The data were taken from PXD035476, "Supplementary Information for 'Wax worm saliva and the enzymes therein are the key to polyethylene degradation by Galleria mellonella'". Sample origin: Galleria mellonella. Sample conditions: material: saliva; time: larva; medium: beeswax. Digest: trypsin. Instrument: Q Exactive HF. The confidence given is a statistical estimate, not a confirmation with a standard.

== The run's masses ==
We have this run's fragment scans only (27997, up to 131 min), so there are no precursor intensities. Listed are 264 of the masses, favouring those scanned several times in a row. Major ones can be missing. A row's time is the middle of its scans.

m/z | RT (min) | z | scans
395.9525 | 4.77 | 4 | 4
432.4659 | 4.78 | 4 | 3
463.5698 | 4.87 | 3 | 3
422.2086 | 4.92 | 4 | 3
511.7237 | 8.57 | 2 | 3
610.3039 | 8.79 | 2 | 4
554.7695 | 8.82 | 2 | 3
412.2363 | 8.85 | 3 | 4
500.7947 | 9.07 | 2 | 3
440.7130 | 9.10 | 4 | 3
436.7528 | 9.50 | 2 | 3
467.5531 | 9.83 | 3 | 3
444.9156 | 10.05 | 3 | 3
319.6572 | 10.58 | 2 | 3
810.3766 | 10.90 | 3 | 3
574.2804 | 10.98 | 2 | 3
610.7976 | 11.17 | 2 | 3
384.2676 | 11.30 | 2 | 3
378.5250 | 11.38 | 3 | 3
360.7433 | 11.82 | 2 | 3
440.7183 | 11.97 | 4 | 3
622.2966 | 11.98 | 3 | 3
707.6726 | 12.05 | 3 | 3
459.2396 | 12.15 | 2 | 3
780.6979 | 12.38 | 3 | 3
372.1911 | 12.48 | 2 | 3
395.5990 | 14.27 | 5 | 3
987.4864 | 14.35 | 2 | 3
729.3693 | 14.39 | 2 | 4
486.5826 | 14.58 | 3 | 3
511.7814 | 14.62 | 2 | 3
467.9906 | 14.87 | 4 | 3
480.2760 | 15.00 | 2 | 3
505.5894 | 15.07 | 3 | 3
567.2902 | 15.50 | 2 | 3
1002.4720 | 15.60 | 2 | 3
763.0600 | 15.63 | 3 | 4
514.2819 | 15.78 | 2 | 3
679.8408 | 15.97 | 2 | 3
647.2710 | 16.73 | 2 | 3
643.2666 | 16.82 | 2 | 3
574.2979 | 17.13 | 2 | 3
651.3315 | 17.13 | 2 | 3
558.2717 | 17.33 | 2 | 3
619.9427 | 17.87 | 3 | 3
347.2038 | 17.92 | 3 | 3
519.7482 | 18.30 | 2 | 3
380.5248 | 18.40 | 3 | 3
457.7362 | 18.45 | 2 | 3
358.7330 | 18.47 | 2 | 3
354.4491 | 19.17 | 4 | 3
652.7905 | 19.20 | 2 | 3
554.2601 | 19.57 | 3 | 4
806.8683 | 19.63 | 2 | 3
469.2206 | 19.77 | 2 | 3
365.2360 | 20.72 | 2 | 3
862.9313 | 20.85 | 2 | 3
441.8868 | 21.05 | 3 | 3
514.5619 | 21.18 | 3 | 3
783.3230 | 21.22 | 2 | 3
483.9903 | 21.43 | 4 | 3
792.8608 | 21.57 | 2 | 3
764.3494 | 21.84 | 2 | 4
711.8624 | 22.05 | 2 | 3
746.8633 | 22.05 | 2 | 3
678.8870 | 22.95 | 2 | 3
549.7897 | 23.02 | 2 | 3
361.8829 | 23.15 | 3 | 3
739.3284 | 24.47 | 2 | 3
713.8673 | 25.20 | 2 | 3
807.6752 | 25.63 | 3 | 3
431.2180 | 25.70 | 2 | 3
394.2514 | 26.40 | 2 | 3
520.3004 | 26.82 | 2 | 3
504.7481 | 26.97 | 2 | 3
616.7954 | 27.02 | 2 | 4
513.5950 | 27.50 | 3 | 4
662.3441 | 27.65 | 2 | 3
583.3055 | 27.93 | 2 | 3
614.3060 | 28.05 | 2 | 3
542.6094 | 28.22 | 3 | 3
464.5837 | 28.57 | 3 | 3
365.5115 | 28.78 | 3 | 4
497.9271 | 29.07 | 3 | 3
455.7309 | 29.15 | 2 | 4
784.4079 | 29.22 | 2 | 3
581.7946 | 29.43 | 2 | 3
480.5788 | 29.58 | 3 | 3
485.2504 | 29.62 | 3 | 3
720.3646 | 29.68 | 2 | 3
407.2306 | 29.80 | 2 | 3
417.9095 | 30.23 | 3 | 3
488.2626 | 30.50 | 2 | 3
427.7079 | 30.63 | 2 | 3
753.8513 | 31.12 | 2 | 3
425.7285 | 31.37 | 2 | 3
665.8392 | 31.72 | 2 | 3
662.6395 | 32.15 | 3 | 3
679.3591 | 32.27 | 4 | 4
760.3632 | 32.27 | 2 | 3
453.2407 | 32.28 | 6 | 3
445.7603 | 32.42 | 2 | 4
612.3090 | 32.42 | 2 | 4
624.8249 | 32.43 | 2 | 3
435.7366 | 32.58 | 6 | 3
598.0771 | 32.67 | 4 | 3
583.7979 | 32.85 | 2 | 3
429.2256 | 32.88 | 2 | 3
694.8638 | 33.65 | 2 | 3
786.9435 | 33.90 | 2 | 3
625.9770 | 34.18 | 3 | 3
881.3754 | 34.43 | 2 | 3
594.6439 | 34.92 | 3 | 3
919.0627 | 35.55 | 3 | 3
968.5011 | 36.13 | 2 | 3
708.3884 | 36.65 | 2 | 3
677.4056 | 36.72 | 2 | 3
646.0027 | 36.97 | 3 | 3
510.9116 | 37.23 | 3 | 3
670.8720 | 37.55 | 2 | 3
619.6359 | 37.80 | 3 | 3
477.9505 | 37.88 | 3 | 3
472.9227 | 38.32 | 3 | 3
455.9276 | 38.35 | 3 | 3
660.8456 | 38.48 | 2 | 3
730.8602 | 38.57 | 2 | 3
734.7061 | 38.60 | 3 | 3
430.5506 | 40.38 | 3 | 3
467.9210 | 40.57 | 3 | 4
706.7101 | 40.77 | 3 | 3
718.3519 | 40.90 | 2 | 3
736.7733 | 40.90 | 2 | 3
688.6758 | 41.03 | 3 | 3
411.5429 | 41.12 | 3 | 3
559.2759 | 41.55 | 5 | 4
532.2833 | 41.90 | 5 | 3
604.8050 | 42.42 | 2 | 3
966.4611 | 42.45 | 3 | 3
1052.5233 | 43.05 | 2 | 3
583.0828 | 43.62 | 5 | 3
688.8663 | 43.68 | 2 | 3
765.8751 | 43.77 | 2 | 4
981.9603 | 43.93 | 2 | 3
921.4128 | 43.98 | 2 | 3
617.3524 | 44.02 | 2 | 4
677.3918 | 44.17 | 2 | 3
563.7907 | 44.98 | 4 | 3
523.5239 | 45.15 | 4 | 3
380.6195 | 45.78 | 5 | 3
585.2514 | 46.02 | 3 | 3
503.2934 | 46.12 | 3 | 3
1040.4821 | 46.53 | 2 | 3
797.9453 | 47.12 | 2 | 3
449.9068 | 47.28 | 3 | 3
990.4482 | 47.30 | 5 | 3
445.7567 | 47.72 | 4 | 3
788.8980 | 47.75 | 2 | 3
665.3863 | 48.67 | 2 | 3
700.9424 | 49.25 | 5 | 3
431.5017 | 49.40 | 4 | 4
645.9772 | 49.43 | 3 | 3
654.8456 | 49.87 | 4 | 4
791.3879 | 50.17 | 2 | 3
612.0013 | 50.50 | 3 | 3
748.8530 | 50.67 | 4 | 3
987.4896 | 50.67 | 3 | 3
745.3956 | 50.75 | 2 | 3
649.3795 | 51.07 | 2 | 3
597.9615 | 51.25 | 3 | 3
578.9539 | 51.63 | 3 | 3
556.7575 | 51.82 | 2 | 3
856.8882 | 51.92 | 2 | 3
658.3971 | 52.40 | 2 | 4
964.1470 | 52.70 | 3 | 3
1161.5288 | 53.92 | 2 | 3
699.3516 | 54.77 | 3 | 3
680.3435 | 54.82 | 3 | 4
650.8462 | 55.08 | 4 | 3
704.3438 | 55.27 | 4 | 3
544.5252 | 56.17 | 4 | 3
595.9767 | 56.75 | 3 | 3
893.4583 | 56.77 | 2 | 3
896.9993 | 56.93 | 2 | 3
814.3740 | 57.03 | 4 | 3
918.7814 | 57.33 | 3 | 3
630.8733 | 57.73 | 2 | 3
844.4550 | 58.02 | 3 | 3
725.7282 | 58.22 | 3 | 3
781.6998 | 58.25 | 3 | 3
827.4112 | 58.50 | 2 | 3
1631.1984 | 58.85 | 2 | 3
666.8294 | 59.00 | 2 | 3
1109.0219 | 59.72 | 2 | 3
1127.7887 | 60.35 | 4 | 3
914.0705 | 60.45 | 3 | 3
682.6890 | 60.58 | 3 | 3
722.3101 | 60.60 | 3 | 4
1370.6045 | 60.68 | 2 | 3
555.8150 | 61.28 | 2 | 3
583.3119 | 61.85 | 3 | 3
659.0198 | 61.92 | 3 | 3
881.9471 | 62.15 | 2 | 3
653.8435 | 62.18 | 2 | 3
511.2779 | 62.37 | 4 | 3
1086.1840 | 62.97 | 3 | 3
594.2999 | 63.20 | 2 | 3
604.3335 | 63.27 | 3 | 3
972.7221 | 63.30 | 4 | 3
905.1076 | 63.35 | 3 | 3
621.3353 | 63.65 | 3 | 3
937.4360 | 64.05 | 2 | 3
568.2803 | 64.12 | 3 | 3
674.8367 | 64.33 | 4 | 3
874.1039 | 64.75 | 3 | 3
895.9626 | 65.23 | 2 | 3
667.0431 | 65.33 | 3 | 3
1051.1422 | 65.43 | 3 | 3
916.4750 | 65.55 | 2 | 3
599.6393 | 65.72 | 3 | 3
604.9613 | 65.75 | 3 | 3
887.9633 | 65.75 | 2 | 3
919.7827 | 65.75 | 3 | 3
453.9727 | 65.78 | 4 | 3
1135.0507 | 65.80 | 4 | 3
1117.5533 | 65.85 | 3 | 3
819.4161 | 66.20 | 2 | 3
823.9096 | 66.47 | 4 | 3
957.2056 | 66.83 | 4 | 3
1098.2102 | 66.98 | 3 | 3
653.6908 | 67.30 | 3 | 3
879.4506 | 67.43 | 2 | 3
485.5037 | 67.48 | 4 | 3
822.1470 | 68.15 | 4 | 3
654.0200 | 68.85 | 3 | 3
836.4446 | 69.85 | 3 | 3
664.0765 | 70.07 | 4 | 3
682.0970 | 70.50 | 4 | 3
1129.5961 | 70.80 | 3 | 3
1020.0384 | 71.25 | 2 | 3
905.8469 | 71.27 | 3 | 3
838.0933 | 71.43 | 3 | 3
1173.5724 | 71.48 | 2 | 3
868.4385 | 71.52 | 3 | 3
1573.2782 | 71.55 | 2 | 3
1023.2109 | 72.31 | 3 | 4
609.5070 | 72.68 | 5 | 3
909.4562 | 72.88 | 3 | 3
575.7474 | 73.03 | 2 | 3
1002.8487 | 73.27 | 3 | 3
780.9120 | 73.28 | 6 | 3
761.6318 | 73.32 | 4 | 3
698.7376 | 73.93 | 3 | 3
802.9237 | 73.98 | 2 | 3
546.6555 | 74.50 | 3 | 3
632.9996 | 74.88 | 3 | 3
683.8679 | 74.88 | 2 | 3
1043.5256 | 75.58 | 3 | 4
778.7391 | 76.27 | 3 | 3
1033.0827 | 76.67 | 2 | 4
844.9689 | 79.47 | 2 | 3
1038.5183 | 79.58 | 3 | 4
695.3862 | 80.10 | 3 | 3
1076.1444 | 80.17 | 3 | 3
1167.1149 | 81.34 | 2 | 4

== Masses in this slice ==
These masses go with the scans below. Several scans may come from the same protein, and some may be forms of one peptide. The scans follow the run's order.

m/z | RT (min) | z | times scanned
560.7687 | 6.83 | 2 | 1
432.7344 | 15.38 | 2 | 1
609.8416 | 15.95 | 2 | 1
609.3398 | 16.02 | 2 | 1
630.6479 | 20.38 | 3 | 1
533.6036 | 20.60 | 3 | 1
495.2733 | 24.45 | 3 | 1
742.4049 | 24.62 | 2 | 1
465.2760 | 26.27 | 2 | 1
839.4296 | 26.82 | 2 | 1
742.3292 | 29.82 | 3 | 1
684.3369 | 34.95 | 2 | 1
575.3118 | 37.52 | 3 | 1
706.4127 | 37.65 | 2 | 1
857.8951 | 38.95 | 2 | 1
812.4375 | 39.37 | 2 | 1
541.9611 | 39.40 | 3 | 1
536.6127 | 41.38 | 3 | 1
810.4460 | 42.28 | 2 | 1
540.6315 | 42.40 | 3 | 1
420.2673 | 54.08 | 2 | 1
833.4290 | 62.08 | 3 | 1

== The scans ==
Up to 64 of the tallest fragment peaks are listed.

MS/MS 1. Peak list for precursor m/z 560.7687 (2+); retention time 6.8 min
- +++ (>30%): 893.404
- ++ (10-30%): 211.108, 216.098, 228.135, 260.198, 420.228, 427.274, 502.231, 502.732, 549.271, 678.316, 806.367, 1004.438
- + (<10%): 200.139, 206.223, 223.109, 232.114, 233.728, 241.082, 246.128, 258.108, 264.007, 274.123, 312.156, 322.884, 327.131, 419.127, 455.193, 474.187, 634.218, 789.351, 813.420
Peak annotations: y2+ 260.20, y3+ 420.23, y4+ 549.27, y5+ 678.32, y6+ 806.37, y7+ 893.40, b2+ 228.14, y6-NH3+ 789.35, y8-NH3+ 1004.44, y8-H2O++ 502.23, b2-NH3+ 211.11, a2+ 200.14, internal-QS 216.10, internal-C(cam)L-CO 246.13, internal-QE 258.11, internal-C(cam)L 274.12, internal-EEC(cam) 419.13, internal-SQEE 474.19
Putative IDs: {"VQSQEEC(cam)LK": "99%"}

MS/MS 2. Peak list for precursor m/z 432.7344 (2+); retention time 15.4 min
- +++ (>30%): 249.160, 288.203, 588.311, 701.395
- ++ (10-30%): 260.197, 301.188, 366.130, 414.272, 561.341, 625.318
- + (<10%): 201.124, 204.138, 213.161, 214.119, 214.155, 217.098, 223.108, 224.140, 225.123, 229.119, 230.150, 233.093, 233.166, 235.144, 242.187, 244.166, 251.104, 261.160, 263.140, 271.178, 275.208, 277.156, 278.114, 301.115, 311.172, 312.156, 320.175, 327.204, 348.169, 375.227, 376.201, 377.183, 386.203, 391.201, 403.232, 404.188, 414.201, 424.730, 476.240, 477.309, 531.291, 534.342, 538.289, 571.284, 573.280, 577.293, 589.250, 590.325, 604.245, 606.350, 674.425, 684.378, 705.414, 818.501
Peak annotations: y2+ 288.20, y3+ 403.23, y4+ 531.29, y5+ 588.31, y6+ 701.40, b2+ 277.16, y2-NH3+ 271.18, y3-NH3+ 386.20, y5-NH3+ 571.28, a2+ 249.16, internal-DI-CO 201.12, internal-DI 229.12, internal-GQD 301.12, internal-LGQD 414.20
Putative IDs: {"YLGQDIR": "99%"}
Probable second peptide in the scan: VYNVIVETTKK, 3+, precursor 431.92. Ions: b2+ 263.14, y2+ 275.21, b3+ 377.18, y5+ 606.35, y6+ 705.41, y7+ 818.50

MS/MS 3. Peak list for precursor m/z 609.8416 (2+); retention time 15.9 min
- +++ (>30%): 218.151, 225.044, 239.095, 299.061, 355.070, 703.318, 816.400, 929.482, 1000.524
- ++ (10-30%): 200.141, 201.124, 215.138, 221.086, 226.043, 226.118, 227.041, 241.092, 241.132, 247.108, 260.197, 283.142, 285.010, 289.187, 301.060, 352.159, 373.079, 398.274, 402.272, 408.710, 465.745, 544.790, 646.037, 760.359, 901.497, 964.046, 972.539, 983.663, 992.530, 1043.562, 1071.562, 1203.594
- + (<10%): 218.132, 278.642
Peak annotations: y2+ 218.15, y3+ 289.19, y4+ 402.27, b6+ 703.32, b6++ 352.16, b7+ 816.40, b7++ 408.71, b8+ 929.48, b9+ 1000.52, b10+ 1071.56, y2-H2O+ 200.14, y2-NH3+ 201.12, b2-NH3+ 241.13, a8+ 901.50, a10+ 1043.56
Putative IDs: {"TRNEMAILAAK via the M+1 peak": "99%"}

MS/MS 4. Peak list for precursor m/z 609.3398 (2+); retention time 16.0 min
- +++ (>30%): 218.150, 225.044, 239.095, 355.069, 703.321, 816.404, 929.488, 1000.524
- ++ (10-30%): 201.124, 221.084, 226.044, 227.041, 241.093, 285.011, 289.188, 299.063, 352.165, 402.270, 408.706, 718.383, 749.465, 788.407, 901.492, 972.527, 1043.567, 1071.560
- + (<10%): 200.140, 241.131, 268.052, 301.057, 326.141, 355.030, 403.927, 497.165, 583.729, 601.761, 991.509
Peak annotations: y2+ 218.15, y3+ 289.19, y4+ 402.27, b6+ 703.32, b6++ 352.17, b7+ 816.40, b7++ 408.71, b8+ 929.49, b9+ 1000.52, b10+ 1071.56, y2-H2O+ 200.14, y2-NH3+ 201.12, b2-NH3+ 241.13, a7+ 788.41, a8+ 901.49, a9+ 972.53, a10+ 1043.57
Putative IDs: {"TRNEMAILAAK": "99%"}

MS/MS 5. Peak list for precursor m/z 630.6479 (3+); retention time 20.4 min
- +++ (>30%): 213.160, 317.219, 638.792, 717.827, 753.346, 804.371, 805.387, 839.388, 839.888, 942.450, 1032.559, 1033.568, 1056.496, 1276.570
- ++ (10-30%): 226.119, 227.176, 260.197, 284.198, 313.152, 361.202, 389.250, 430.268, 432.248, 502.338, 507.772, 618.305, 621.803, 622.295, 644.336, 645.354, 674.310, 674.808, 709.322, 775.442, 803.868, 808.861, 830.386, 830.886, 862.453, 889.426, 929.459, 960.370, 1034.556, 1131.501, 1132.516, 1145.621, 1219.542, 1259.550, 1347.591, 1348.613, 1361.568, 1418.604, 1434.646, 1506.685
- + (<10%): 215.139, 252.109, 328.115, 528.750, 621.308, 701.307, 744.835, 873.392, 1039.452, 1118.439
Peak annotations: y2+ 260.20, y3+ 317.22, y4+ 432.25, y6+ 645.35, y7+ 805.39, y8+ 942.45, y9+ 1056.50, y9++ 528.75, y10+ 1219.54, y11+ 1276.57, y11++ 638.79, y12++ 674.31, y13+ 1434.65, y13++ 717.83, y14++ 753.35, y15++ 803.87, y16++ 839.39, b2+ 213.16, b3+ 284.20, y11-NH3+ 1259.55, y13-NH3++ 709.32, y14-NH3++ 744.84, y16-H2O++ 830.39, internal-NH 252.11, y12++ 13C 674.81, y16-H2O++ 13C 830.89, y16++ 13C 839.89
Putative IDs: {"IVATASAGYNHC(cam)NVDGLK": "99%"}

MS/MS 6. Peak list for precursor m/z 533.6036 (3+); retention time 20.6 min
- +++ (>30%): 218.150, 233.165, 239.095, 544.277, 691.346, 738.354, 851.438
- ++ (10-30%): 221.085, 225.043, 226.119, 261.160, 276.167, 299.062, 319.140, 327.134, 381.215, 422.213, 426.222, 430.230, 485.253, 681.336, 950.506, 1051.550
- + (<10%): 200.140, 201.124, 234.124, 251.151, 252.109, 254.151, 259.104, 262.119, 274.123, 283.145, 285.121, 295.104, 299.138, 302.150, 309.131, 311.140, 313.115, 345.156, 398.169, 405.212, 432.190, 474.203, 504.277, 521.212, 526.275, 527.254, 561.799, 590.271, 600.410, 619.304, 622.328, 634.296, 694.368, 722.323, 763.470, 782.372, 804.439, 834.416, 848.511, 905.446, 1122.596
Peak annotations: y2+ 218.15, y4+ 430.23, y5+ 544.28, y6+ 681.34, y7+ 738.35, y8+ 851.44, y8++ 426.22, y9+ 950.51, y10+ 1051.55, y11+ 1122.60, y11++ 561.80, y2-H2O+ 200.14, y2-NH3+ 201.12, y8-NH3+ 834.42, b4-NH3+ 313.12, internal-NF-CO 234.12, internal-HN 252.11, internal-SGN 259.10, internal-NF 262.12, internal-GHN 309.13, internal-GNF 319.14, internal-NPDA 398.17, internal-IGHN 422.21
Putative IDs: {"ASGNFATVIGHNPDAK": "99%"}

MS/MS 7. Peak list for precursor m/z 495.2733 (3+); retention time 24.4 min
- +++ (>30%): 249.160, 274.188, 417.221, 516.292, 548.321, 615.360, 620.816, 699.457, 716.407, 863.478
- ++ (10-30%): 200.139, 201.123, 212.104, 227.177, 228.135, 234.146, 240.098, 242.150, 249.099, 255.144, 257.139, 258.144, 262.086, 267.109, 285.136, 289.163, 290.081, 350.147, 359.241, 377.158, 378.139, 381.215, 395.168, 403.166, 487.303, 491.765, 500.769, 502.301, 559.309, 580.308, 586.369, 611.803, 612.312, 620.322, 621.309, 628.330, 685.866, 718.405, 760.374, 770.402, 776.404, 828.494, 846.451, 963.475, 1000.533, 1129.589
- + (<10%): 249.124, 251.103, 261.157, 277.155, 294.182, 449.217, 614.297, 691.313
Peak annotations: y2+ 289.16, y3+ 417.22, y4+ 516.29, y5+ 615.36, y6+ 716.41, y7+ 863.48, y8+ 1000.53, y8++ 500.77, y9+ 1129.59, y11++ 685.87, b2+ 227.18, y7-NH3+ 846.45, y8-H2O++ 491.77, y10-H2O++ 620.32, y10-NH3++ 620.82, internal-VQ-CO 200.14, internal-TV 201.12, internal-VQ 228.14, internal-LQ 242.15, internal-EH-H2O 249.10, internal-FT 249.12, internal-HF-CO 257.14, internal-EH 267.11, internal-HF 285.14, internal-QEH-H2O 377.16, internal-QEH 395.17
Putative IDs: {"LLQEHFTVVQNR": "99%"}
Probable second peptide in the scan: C(cam)ELVQALR, 2+, precursor 494.77. Ions: b2+ 290.08, y3+ 359.24, b3+ 403.17, y4+ 487.30, y5+ 586.37, y6+ 699.46, y7+ 828.49

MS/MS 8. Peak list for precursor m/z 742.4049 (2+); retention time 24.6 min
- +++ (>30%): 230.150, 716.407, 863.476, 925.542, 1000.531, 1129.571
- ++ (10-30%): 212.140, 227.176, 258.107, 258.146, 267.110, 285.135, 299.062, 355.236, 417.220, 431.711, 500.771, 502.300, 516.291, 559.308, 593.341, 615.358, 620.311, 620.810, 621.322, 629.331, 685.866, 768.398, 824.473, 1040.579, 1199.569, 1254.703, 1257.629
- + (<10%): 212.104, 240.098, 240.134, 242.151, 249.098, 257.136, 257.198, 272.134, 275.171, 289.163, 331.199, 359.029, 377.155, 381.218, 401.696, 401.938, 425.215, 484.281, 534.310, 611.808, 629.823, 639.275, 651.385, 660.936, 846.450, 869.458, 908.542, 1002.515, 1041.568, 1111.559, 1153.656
Same neutral mass as scan 7, at another charge and at about the same time. The peaks in common include scan 7's y4+, y5+, y6+, y7+, y8+, y8++, y9+ and y11++.
Peak annotations: y2+ 289.16, y3+ 417.22, y4+ 516.29, y5+ 615.36, y6+ 716.41, y7+ 863.48, y8+ 1000.53, y8++ 500.77, y9+ 1129.57, y10+ 1257.63, y10++ 629.33, y11++ 685.87, b2+ 227.18, b3+ 355.24, b4+ 484.28, b6+ 768.40, b7+ 869.46, y2-NH3+ 272.13, y7-NH3+ 846.45, y9-H2O+ 1111.56, y10-H2O++ 620.31, y10-NH3++ 620.81, internal-QE-H2O 240.10, internal-LQ 242.15, internal-EH-H2O 249.10, internal-QE 258.11, internal-EH 267.11, internal-HF 285.14
Putative IDs: {"LLQEHFTVVQNR": "99%"}

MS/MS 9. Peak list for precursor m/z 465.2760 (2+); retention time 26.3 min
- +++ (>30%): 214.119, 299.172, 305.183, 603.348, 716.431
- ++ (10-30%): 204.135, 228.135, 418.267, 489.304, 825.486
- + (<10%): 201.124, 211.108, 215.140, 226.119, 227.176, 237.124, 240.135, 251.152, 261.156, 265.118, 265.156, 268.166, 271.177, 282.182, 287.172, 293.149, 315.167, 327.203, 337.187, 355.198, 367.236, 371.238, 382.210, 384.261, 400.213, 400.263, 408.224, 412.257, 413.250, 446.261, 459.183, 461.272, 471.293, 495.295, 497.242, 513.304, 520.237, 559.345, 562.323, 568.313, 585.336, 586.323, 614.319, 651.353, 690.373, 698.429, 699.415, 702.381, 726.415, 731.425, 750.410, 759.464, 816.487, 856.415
Peak annotations: y2+ 204.14, y3+ 305.18, y4+ 418.27, y5+ 489.30, y6+ 603.35, y7+ 716.43, b2+ 214.12, b3+ 327.20, b7+ 726.42, y3-H2O+ 287.17, y4-NH3++ 201.12, y5-H2O+ 471.29, y6-H2O+ 585.34, y6-NH3+ 586.32, internal-LT 215.14, internal-IN 228.14, internal-INA 299.17, internal-INAL 412.26
Putative IDs: {"NVINALTGK": "99%"}

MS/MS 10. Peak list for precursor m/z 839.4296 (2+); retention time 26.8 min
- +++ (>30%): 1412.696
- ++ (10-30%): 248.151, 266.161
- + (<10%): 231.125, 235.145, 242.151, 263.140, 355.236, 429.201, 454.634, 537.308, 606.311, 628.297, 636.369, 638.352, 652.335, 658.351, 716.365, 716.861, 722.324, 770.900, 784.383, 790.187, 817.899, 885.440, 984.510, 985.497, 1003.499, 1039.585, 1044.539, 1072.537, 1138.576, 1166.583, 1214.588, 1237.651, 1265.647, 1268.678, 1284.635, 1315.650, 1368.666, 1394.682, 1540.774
Peak annotations: no ion series assigned
Putative IDs: no confident match

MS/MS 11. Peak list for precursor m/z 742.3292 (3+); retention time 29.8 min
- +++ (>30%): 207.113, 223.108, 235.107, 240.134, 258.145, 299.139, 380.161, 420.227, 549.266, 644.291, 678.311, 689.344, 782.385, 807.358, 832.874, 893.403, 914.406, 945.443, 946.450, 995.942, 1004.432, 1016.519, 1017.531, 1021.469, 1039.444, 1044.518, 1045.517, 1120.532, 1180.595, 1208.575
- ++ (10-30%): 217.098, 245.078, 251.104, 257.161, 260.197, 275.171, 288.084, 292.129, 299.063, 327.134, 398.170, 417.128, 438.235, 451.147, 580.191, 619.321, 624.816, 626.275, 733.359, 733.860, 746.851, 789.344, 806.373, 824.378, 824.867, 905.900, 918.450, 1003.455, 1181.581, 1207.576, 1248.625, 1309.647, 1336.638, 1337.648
Relative to scan 1, the neutral mass is about 1104.44 Da heavier. The peaks in common include that scan's y2+, y3+, y4+, y5+, y6+ and y7+.
Peak annotations: y2+ 260.20, y3+ 420.23, y4+ 549.27, y5+ 678.31, y6+ 806.37, y7+ 893.40, y8+ 1021.47, y9+ 1120.53, y10+ 1248.63, y10++ 624.82, y11++ 689.34, y12++ 746.85, y14++ 832.87, y15++ 914.41, y16++ 995.94, y17++ 1039.44, b2+ 235.11, b3+ 398.17, y6-NH3+ 789.34, y8-H2O+ 1003.46, y8-NH3+ 1004.43, y15-NH3++ 905.90, b2-H2O+ 217.10, b3-H2O+ 380.16, a2+ 207.11, internal-SY-CO 223.11, internal-EK-H2O 240.13, internal-DE 245.08, internal-SY 251.10, internal-EK 258.15, internal-GDD 288.08, internal-YY-CO 299.14, internal-YY 327.13, internal-GDDE 417.13, internal-YGDD 451.15
Putative IDs: {"FSYYGDDEKVQSQEEC(cam)LK": "99%"}
Probable second peptide in the scan: RGEIYYYVYQK, 2+, precursor 741.38. Ions: y2+ 275.17, y3+ 438.24, b5+ 619.32, b6+ 782.39, b7+ 945.44, b8+ 1044.52, b9+ 1207.58

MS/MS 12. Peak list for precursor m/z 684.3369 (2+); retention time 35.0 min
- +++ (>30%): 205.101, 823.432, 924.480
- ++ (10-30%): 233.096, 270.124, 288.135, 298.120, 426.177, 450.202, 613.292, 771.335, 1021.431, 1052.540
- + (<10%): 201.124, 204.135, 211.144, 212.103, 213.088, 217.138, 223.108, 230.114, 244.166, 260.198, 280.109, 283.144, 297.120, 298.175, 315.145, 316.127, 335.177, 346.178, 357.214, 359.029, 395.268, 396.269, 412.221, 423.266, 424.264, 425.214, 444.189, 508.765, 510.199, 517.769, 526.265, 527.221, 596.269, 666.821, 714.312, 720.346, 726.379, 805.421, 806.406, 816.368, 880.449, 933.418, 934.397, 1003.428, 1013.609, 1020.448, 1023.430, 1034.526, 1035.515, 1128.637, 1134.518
Peak annotations: y3+ 425.21, y4+ 526.27, y5+ 613.29, y6+ 726.38, y7+ 823.43, y7++ 412.22, y8+ 924.48, y9+ 1052.54, b2+ 316.13, b3+ 444.19, y5-NH3+ 596.27, y7-H2O+ 805.42, y7-NH3+ 806.41, y9-H2O+ 1034.53, y9-NH3+ 1035.52, y9-H2O++ 517.77, b2-H2O+ 298.12, b3-H2O+ 426.18, b4-H2O+ 527.22, a2+ 288.14, internal-LS 201.12, internal-PL 211.14, internal-QT-H2O 212.10, internal-QT 230.11, internal-PLS 298.18, internal-WQ 315.15
Putative IDs: {"EWQTPLSTSYR": "99%"}

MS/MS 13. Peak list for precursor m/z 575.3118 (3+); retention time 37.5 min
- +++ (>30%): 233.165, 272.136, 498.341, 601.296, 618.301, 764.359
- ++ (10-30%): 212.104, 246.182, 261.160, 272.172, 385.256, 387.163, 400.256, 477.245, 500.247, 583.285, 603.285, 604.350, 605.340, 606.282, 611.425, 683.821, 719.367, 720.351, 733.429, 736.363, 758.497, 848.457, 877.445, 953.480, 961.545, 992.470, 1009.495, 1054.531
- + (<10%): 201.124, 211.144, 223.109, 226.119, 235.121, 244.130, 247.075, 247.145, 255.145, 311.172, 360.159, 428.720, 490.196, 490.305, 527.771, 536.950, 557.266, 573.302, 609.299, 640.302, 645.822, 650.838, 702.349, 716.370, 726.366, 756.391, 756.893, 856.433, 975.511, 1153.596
Peak annotations: y6+ 606.28, y7+ 719.37, y8+ 856.43, y8++ 428.72, y9+ 953.48, y9++ 477.25, y10+ 1054.53, y10++ 527.77, y11+ 1153.60, y12++ 650.84, b2+ 211.14, y4-NH3++ 223.11, y7-NH3+ 702.35
Putative IDs: {"LPNVFVTPHIGSGTER": "99%"}
Probable second peptide in the scan: RDDLTYLDKDMLVK, 3+, precursor 575.63. Ions: y2+ 246.18, b2+ 272.14, b3+ 387.16, y4+ 490.31, b4+ 500.25, b5+ 601.30, y6+ 733.43, b6+ 764.36, y7+ 848.46, b7+ 877.45, y8+ 961.55, b8+ 992.47

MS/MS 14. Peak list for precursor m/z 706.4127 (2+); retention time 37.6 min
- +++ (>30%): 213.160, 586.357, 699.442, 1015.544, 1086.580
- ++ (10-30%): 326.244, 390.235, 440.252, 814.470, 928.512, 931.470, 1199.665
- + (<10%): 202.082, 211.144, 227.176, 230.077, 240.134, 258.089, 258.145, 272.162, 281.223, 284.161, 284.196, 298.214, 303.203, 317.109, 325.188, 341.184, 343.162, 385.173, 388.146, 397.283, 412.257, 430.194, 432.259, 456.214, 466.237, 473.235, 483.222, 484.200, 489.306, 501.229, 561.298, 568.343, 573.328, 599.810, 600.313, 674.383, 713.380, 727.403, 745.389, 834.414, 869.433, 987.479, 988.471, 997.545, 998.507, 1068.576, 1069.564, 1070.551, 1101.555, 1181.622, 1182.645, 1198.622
Peak annotations: y3+ 303.20, y4+ 390.24, y5+ 489.31, y6+ 586.36, y7+ 699.44, y8+ 814.47, y9+ 928.51, y10+ 1015.54, y11+ 1086.58, y12+ 1199.67, b2+ 213.16, b3+ 326.24, b4+ 397.28, b7+ 713.38, y6-H2O+ 568.34, y11-H2O+ 1068.58, y11-NH3+ 1069.56, y12-NH3+ 1182.65, internal-SN 202.08, internal-LP 211.14, internal-LI 227.18, internal-ND 230.08, internal-IAS 272.16, internal-PVS 284.16, internal-LIA 298.21, internal-SND 317.11, internal-PVSG 341.18, internal-NDL 343.16, internal-ASND 388.15, internal-SNDL 430.19, internal-PVSGV 440.25
Putative IDs: {"VLIASNDLPVSGVK": "99%"}

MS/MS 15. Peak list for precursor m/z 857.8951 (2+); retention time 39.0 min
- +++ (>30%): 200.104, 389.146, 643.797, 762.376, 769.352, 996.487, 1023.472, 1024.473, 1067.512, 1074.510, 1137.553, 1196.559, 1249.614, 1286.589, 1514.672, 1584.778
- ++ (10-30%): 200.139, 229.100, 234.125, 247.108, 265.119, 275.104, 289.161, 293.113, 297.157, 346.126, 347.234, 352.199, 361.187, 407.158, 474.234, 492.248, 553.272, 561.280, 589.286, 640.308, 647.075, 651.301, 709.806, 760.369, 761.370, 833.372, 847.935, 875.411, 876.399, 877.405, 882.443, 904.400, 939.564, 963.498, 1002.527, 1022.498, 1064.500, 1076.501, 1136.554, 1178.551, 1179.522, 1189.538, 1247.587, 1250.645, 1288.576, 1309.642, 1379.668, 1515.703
Peak annotations: y3+ 361.19, y7+ 833.37, y8+ 904.40, y10+ 1074.51, y11+ 1189.54, y12+ 1286.59, y12++ 643.80, y14+ 1514.67, b2+ 200.10, b3+ 297.16
Putative IDs: {"AQPMPDGLAEDIDEGR via the M+1 peak": "99%"}

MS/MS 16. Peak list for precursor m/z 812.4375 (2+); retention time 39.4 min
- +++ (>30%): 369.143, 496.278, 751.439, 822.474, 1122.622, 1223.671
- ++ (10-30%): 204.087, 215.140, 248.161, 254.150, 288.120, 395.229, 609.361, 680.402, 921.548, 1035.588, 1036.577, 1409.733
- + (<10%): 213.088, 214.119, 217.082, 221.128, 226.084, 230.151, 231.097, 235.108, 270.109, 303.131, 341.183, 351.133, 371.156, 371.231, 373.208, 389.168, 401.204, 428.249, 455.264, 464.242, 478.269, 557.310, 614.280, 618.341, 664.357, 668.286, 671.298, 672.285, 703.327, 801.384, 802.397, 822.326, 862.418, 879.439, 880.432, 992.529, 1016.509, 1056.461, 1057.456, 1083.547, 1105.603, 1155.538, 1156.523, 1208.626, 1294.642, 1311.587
Peak annotations: y2+ 248.16, y3+ 395.23, y4+ 496.28, y5+ 609.36, y6+ 680.40, y7+ 751.44, y8+ 822.47, y9+ 921.55, y10+ 1035.59, y11+ 1122.62, y12+ 1223.67, y14+ 1409.73, b2+ 215.14, b4+ 401.20, b7+ 703.33, b8+ 802.40, y2-H2O+ 230.15, y4-H2O+ 478.27, y11-NH3+ 1105.60, b3-H2O+ 254.15, a4+ 373.21, internal-ET-H2O 213.09, internal-NV 214.12, internal-ET 231.10, internal-TGE-H2O 270.11, internal-TGE 288.12, internal-TSN 303.13, internal-TGET 389.17
Putative IDs: {"LTGETSNVAAAITFTK": "99%"}

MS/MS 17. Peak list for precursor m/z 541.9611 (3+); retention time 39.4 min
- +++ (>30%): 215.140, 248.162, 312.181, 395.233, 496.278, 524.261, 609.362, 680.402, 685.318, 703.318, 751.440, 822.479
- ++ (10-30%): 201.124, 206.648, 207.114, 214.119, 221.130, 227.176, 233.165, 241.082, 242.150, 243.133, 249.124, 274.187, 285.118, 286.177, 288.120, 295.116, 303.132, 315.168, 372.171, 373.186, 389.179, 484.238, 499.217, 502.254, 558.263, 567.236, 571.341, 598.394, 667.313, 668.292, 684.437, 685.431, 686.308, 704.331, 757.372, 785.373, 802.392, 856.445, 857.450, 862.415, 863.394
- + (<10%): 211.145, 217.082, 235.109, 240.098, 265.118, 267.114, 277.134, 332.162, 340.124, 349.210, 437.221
Same neutral mass as scan 16, at another charge and at about the same time. Shared peaks include that scan's b8+, y2+, y3+, y4+, y5+, y6+, y7+ and y8+.
Peak annotations: y2+ 248.16, y3+ 395.23, y4+ 496.28, y5+ 609.36, y6+ 680.40, y7+ 751.44, y8+ 822.48, b2+ 215.14, b5+ 502.25, b8+ 802.39, b5-H2O+ 484.24, b7-H2O+ 685.32, b7-NH3+ 686.31, b8-NH3+ 785.37, internal-NV 214.12, internal-TF-CO 221.13, internal-VAA 242.15, internal-TF 249.12, internal-TSN-H2O 285.12, internal-AIT 286.18, internal-TGE 288.12, internal-TSN 303.13
Putative IDs: {"LTGETSNVAAAITFTK": "99%"}

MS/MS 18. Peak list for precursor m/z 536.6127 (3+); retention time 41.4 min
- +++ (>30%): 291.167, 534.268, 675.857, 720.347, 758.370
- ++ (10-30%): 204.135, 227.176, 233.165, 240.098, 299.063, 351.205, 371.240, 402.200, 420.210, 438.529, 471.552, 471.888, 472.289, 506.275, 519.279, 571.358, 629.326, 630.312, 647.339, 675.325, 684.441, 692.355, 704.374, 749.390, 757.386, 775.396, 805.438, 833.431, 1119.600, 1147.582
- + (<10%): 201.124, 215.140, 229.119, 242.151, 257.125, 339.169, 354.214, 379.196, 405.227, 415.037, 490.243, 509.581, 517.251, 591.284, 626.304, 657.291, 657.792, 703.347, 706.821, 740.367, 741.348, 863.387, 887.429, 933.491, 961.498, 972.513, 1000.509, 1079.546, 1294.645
Peak annotations: y2+ 204.14, y3+ 291.17, y4+ 420.21, y5+ 519.28, y6+ 647.34, y7+ 775.40, b3+ 405.23, b4+ 534.27, b5+ 720.35, b6+ 833.43, b7+ 961.50, y4-H2O+ 402.20, y6-H2O+ 629.33, y6-NH3+ 630.31, y7-H2O+ 757.39, y7-NH3+ 758.37, y7-H2O++ 379.20, a4+ 506.28, a5+ 692.36, a6+ 805.44, a7+ 933.49, internal-VE-CO 201.12, internal-VE 229.12, internal-LQ 242.15, internal-QQ 257.13
Putative IDs: {"RFTEWLQQVESGK": "99%"}

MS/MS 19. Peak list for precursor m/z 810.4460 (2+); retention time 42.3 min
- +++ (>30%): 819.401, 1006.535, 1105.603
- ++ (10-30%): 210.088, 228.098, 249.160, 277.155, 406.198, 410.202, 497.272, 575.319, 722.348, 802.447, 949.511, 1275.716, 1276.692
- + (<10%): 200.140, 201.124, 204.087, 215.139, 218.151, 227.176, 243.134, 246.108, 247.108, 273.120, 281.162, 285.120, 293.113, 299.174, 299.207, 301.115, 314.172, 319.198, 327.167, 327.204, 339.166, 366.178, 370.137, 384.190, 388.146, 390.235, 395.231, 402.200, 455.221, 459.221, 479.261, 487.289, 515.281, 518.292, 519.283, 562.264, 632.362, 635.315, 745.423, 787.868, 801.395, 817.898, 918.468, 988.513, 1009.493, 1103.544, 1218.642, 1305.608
Peak annotations: y2+ 218.15, y3+ 319.20, y4+ 390.24, y5+ 518.29, y6+ 575.32, y8+ 745.42, y9+ 802.45, y10+ 949.51, y11+ 1006.54, y12+ 1105.60, y14+ 1275.72, b3+ 246.11, b5+ 402.20, b6+ 515.28, y2-H2O+ 200.14, y2-NH3+ 201.12, y11-H2O+ 988.51, b3-H2O+ 228.10, b4-H2O+ 327.17, b5-H2O+ 384.19, b6-H2O+ 497.27, a6+ 487.29, internal-IGQ 299.17, internal-GIVG 327.20
Putative IDs: {"GSTVGIVGFGGIGQATAK": "99%"}

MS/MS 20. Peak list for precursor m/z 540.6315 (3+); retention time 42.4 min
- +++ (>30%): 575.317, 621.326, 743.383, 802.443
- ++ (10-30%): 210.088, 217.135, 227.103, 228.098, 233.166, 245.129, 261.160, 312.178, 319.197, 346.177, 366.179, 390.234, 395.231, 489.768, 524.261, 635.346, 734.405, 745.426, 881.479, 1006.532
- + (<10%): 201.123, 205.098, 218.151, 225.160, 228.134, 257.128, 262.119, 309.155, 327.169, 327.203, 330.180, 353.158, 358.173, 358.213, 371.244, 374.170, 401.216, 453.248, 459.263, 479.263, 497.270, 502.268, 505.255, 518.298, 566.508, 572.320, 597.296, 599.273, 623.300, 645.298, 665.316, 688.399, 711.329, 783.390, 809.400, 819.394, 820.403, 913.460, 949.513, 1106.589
Same neutral mass as scan 19, in a different charge state and at about the same time. The peaks in common include scan 19's y3+, y4+, y5+, y6+, y8+, y9+, y10+ and y11+.
Peak annotations: y2+ 218.15, y3+ 319.20, y4+ 390.23, y5+ 518.30, y6+ 575.32, y7+ 688.40, y8+ 745.43, y9+ 802.44, y10+ 949.51, y11+ 1006.53, y2-NH3+ 201.12, b3-H2O+ 228.10, b4-H2O+ 327.17, b6-H2O+ 497.27, internal-GGI 228.13, internal-GQA 257.13, internal-GFG 262.12, internal-GIVG 327.20, internal-GQAT 358.17
Putative IDs: {"GSTVGIVGFGGIGQATAK": "99%"}
Probable second peptide in the scan: TPFLPEFTK, 2+, precursor 540.30. Ions: b3+ 346.18, y3+ 395.23, b4+ 459.26, y5+ 621.33, y6+ 734.41, y7+ 881.48

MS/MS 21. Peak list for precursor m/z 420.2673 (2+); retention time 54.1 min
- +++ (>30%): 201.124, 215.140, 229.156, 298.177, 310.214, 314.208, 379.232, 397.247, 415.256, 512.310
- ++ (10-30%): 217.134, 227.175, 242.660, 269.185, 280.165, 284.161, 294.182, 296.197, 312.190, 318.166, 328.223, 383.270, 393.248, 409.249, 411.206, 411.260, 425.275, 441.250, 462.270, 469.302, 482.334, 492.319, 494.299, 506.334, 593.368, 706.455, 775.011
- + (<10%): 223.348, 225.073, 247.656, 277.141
Peak annotations: y2+ 229.16, y3+ 328.22, y4+ 425.28, b2+ 201.12, b3+ 314.21, b4+ 415.26, b5+ 512.31, y3-H2O+ 310.21, b3-H2O+ 296.20, b4-H2O+ 397.25, b5-H2O+ 494.30, b6-H2O+ 593.37, b7-H2O+ 706.46, p-H2O++ 411.26, internal-IT 215.14, internal-LI 227.18, internal-TPV-H2O 280.17, internal-ITP-H2O 294.18, internal-TPV 298.18, internal-ITP 312.19
Putative IDs: {"SLITPVLP": "99%"}

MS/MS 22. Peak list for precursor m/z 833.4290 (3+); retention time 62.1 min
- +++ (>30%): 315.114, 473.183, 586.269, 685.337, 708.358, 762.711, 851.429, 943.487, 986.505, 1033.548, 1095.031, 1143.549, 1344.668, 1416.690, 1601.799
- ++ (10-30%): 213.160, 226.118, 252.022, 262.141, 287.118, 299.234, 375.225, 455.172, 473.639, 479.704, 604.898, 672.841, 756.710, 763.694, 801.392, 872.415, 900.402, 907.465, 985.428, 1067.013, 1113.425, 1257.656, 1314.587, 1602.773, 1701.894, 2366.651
Peak annotations: y2+ 262.14, y3+ 375.23, y9+ 1033.55, y11+ 1257.66, y12+ 1344.67, y12++ 672.84, y13++ 708.36, y14+ 1601.80, y14++ 801.39, y16++ 907.47, y18++ 986.51, y20++ 1095.03, y21++ 1143.55, y21+++ 762.71, b2+ 213.16, b7+ 685.34, internal-PGC(cam) 315.11, internal-PGC(cam)SA 473.18, internal-PGC(cam)SAI 586.27
Putative IDs: {"LVPGC(cam)SAIVWASSHSITDELLDK": "99%"}

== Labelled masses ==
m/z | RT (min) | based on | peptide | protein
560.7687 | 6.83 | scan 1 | VQSQEEC(cam)LK | Glyoxylate reductase/hydroxypyruvate reductase-like (A0A6J1WUH6)
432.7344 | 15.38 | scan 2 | YLGQDIR | Glyoxylate reductase/hydroxypyruvate reductase-like (A0A6J1WUH6)
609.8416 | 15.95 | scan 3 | TRNEMAILAAK via the M+1 peak | Glyoxylate reductase/hydroxypyruvate reductase-like (A0A6J1WUH6)
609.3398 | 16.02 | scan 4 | TRNEMAILAAK | Glyoxylate reductase/hydroxypyruvate reductase-like (A0A6J1WUH6)
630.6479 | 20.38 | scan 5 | IVATASAGYNHC(cam)NVDGLK | Glyoxylate reductase/hydroxypyruvate reductase-like (A0A6J1WUH6)
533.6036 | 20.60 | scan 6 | ASGNFATVIGHNPDAK | Rpl8
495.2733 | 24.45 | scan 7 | LLQEHFTVVQNR | Glyoxylate reductase/hydroxypyruvate reductase-like (A0A6J1WUH6)
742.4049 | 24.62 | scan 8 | LLQEHFTVVQNR | Glyoxylate reductase/hydroxypyruvate reductase-like (A0A6J1WUH6)
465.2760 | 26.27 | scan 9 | NVINALTGK | Glyoxylate reductase/hydroxypyruvate reductase-like (A0A6J1WUH6)
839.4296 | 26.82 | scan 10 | no label | -
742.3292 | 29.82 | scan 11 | FSYYGDDEKVQSQEEC(cam)LK | Glyoxylate reductase/hydroxypyruvate reductase-like (A0A6J1WUH6)
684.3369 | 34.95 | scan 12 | EWQTPLSTSYR | Lysosome-associated membrane glycoprotein 5 (A0ABM3MZI3)
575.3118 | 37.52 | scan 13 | LPNVFVTPHIGSGTER | Glyoxylate reductase/hydroxypyruvate reductase-like (A0A6J1WUH6)
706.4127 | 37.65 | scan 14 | VLIASNDLPVSGVK | Glyoxylate reductase/hydroxypyruvate reductase-like (A0A6J1WUH6)
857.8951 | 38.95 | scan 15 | AQPMPDGLAEDIDEGR via the M+1 peak | Eef2
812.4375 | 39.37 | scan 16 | LTGETSNVAAAITFTK | Lysosome-associated membrane glycoprotein 5 (A0ABM3MZI3)
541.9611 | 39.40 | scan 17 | LTGETSNVAAAITFTK | Lysosome-associated membrane glycoprotein 5 (A0ABM3MZI3)
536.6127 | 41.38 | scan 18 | RFTEWLQQVESGK | Glyoxylate reductase/hydroxypyruvate reductase-like (A0A6J1WUH6)
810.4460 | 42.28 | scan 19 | GSTVGIVGFGGIGQATAK | Glyoxylate reductase/hydroxypyruvate reductase-like (A0A6J1WUH6)
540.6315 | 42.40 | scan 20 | GSTVGIVGFGGIGQATAK | Glyoxylate reductase/hydroxypyruvate reductase-like (A0A6J1WUH6)
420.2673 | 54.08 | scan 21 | SLITPVLP | Glyoxylate reductase/hydroxypyruvate reductase-like (A0A6J1WUH6)
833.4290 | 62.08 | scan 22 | LVPGC(cam)SAIVWASSHSITDELLDK | Glyoxylate reductase/hydroxypyruvate reductase-like (A0A6J1WUH6)

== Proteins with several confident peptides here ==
- Scans 1, 2, 3, 4, 5, 7, 8, 9, 11, 13, 14, 18, 19, 20, 21 and 22: 13 peptides of Glyoxylate reductase/hydroxypyruvate reductase-like (LOC113515952, A0A6J1WUH6). These scans cover residues 32-98, 105-122, 153-165, 173-197 and 311-354 of its 354 residues.
- Scans 12, 16 and 17: 2 peptides of Lysosome-associated membrane glycoprotein 5 (LOC113517673, A0ABM3MZI3). These scans cover residues 232-242 and 251-266 of its 292 residues.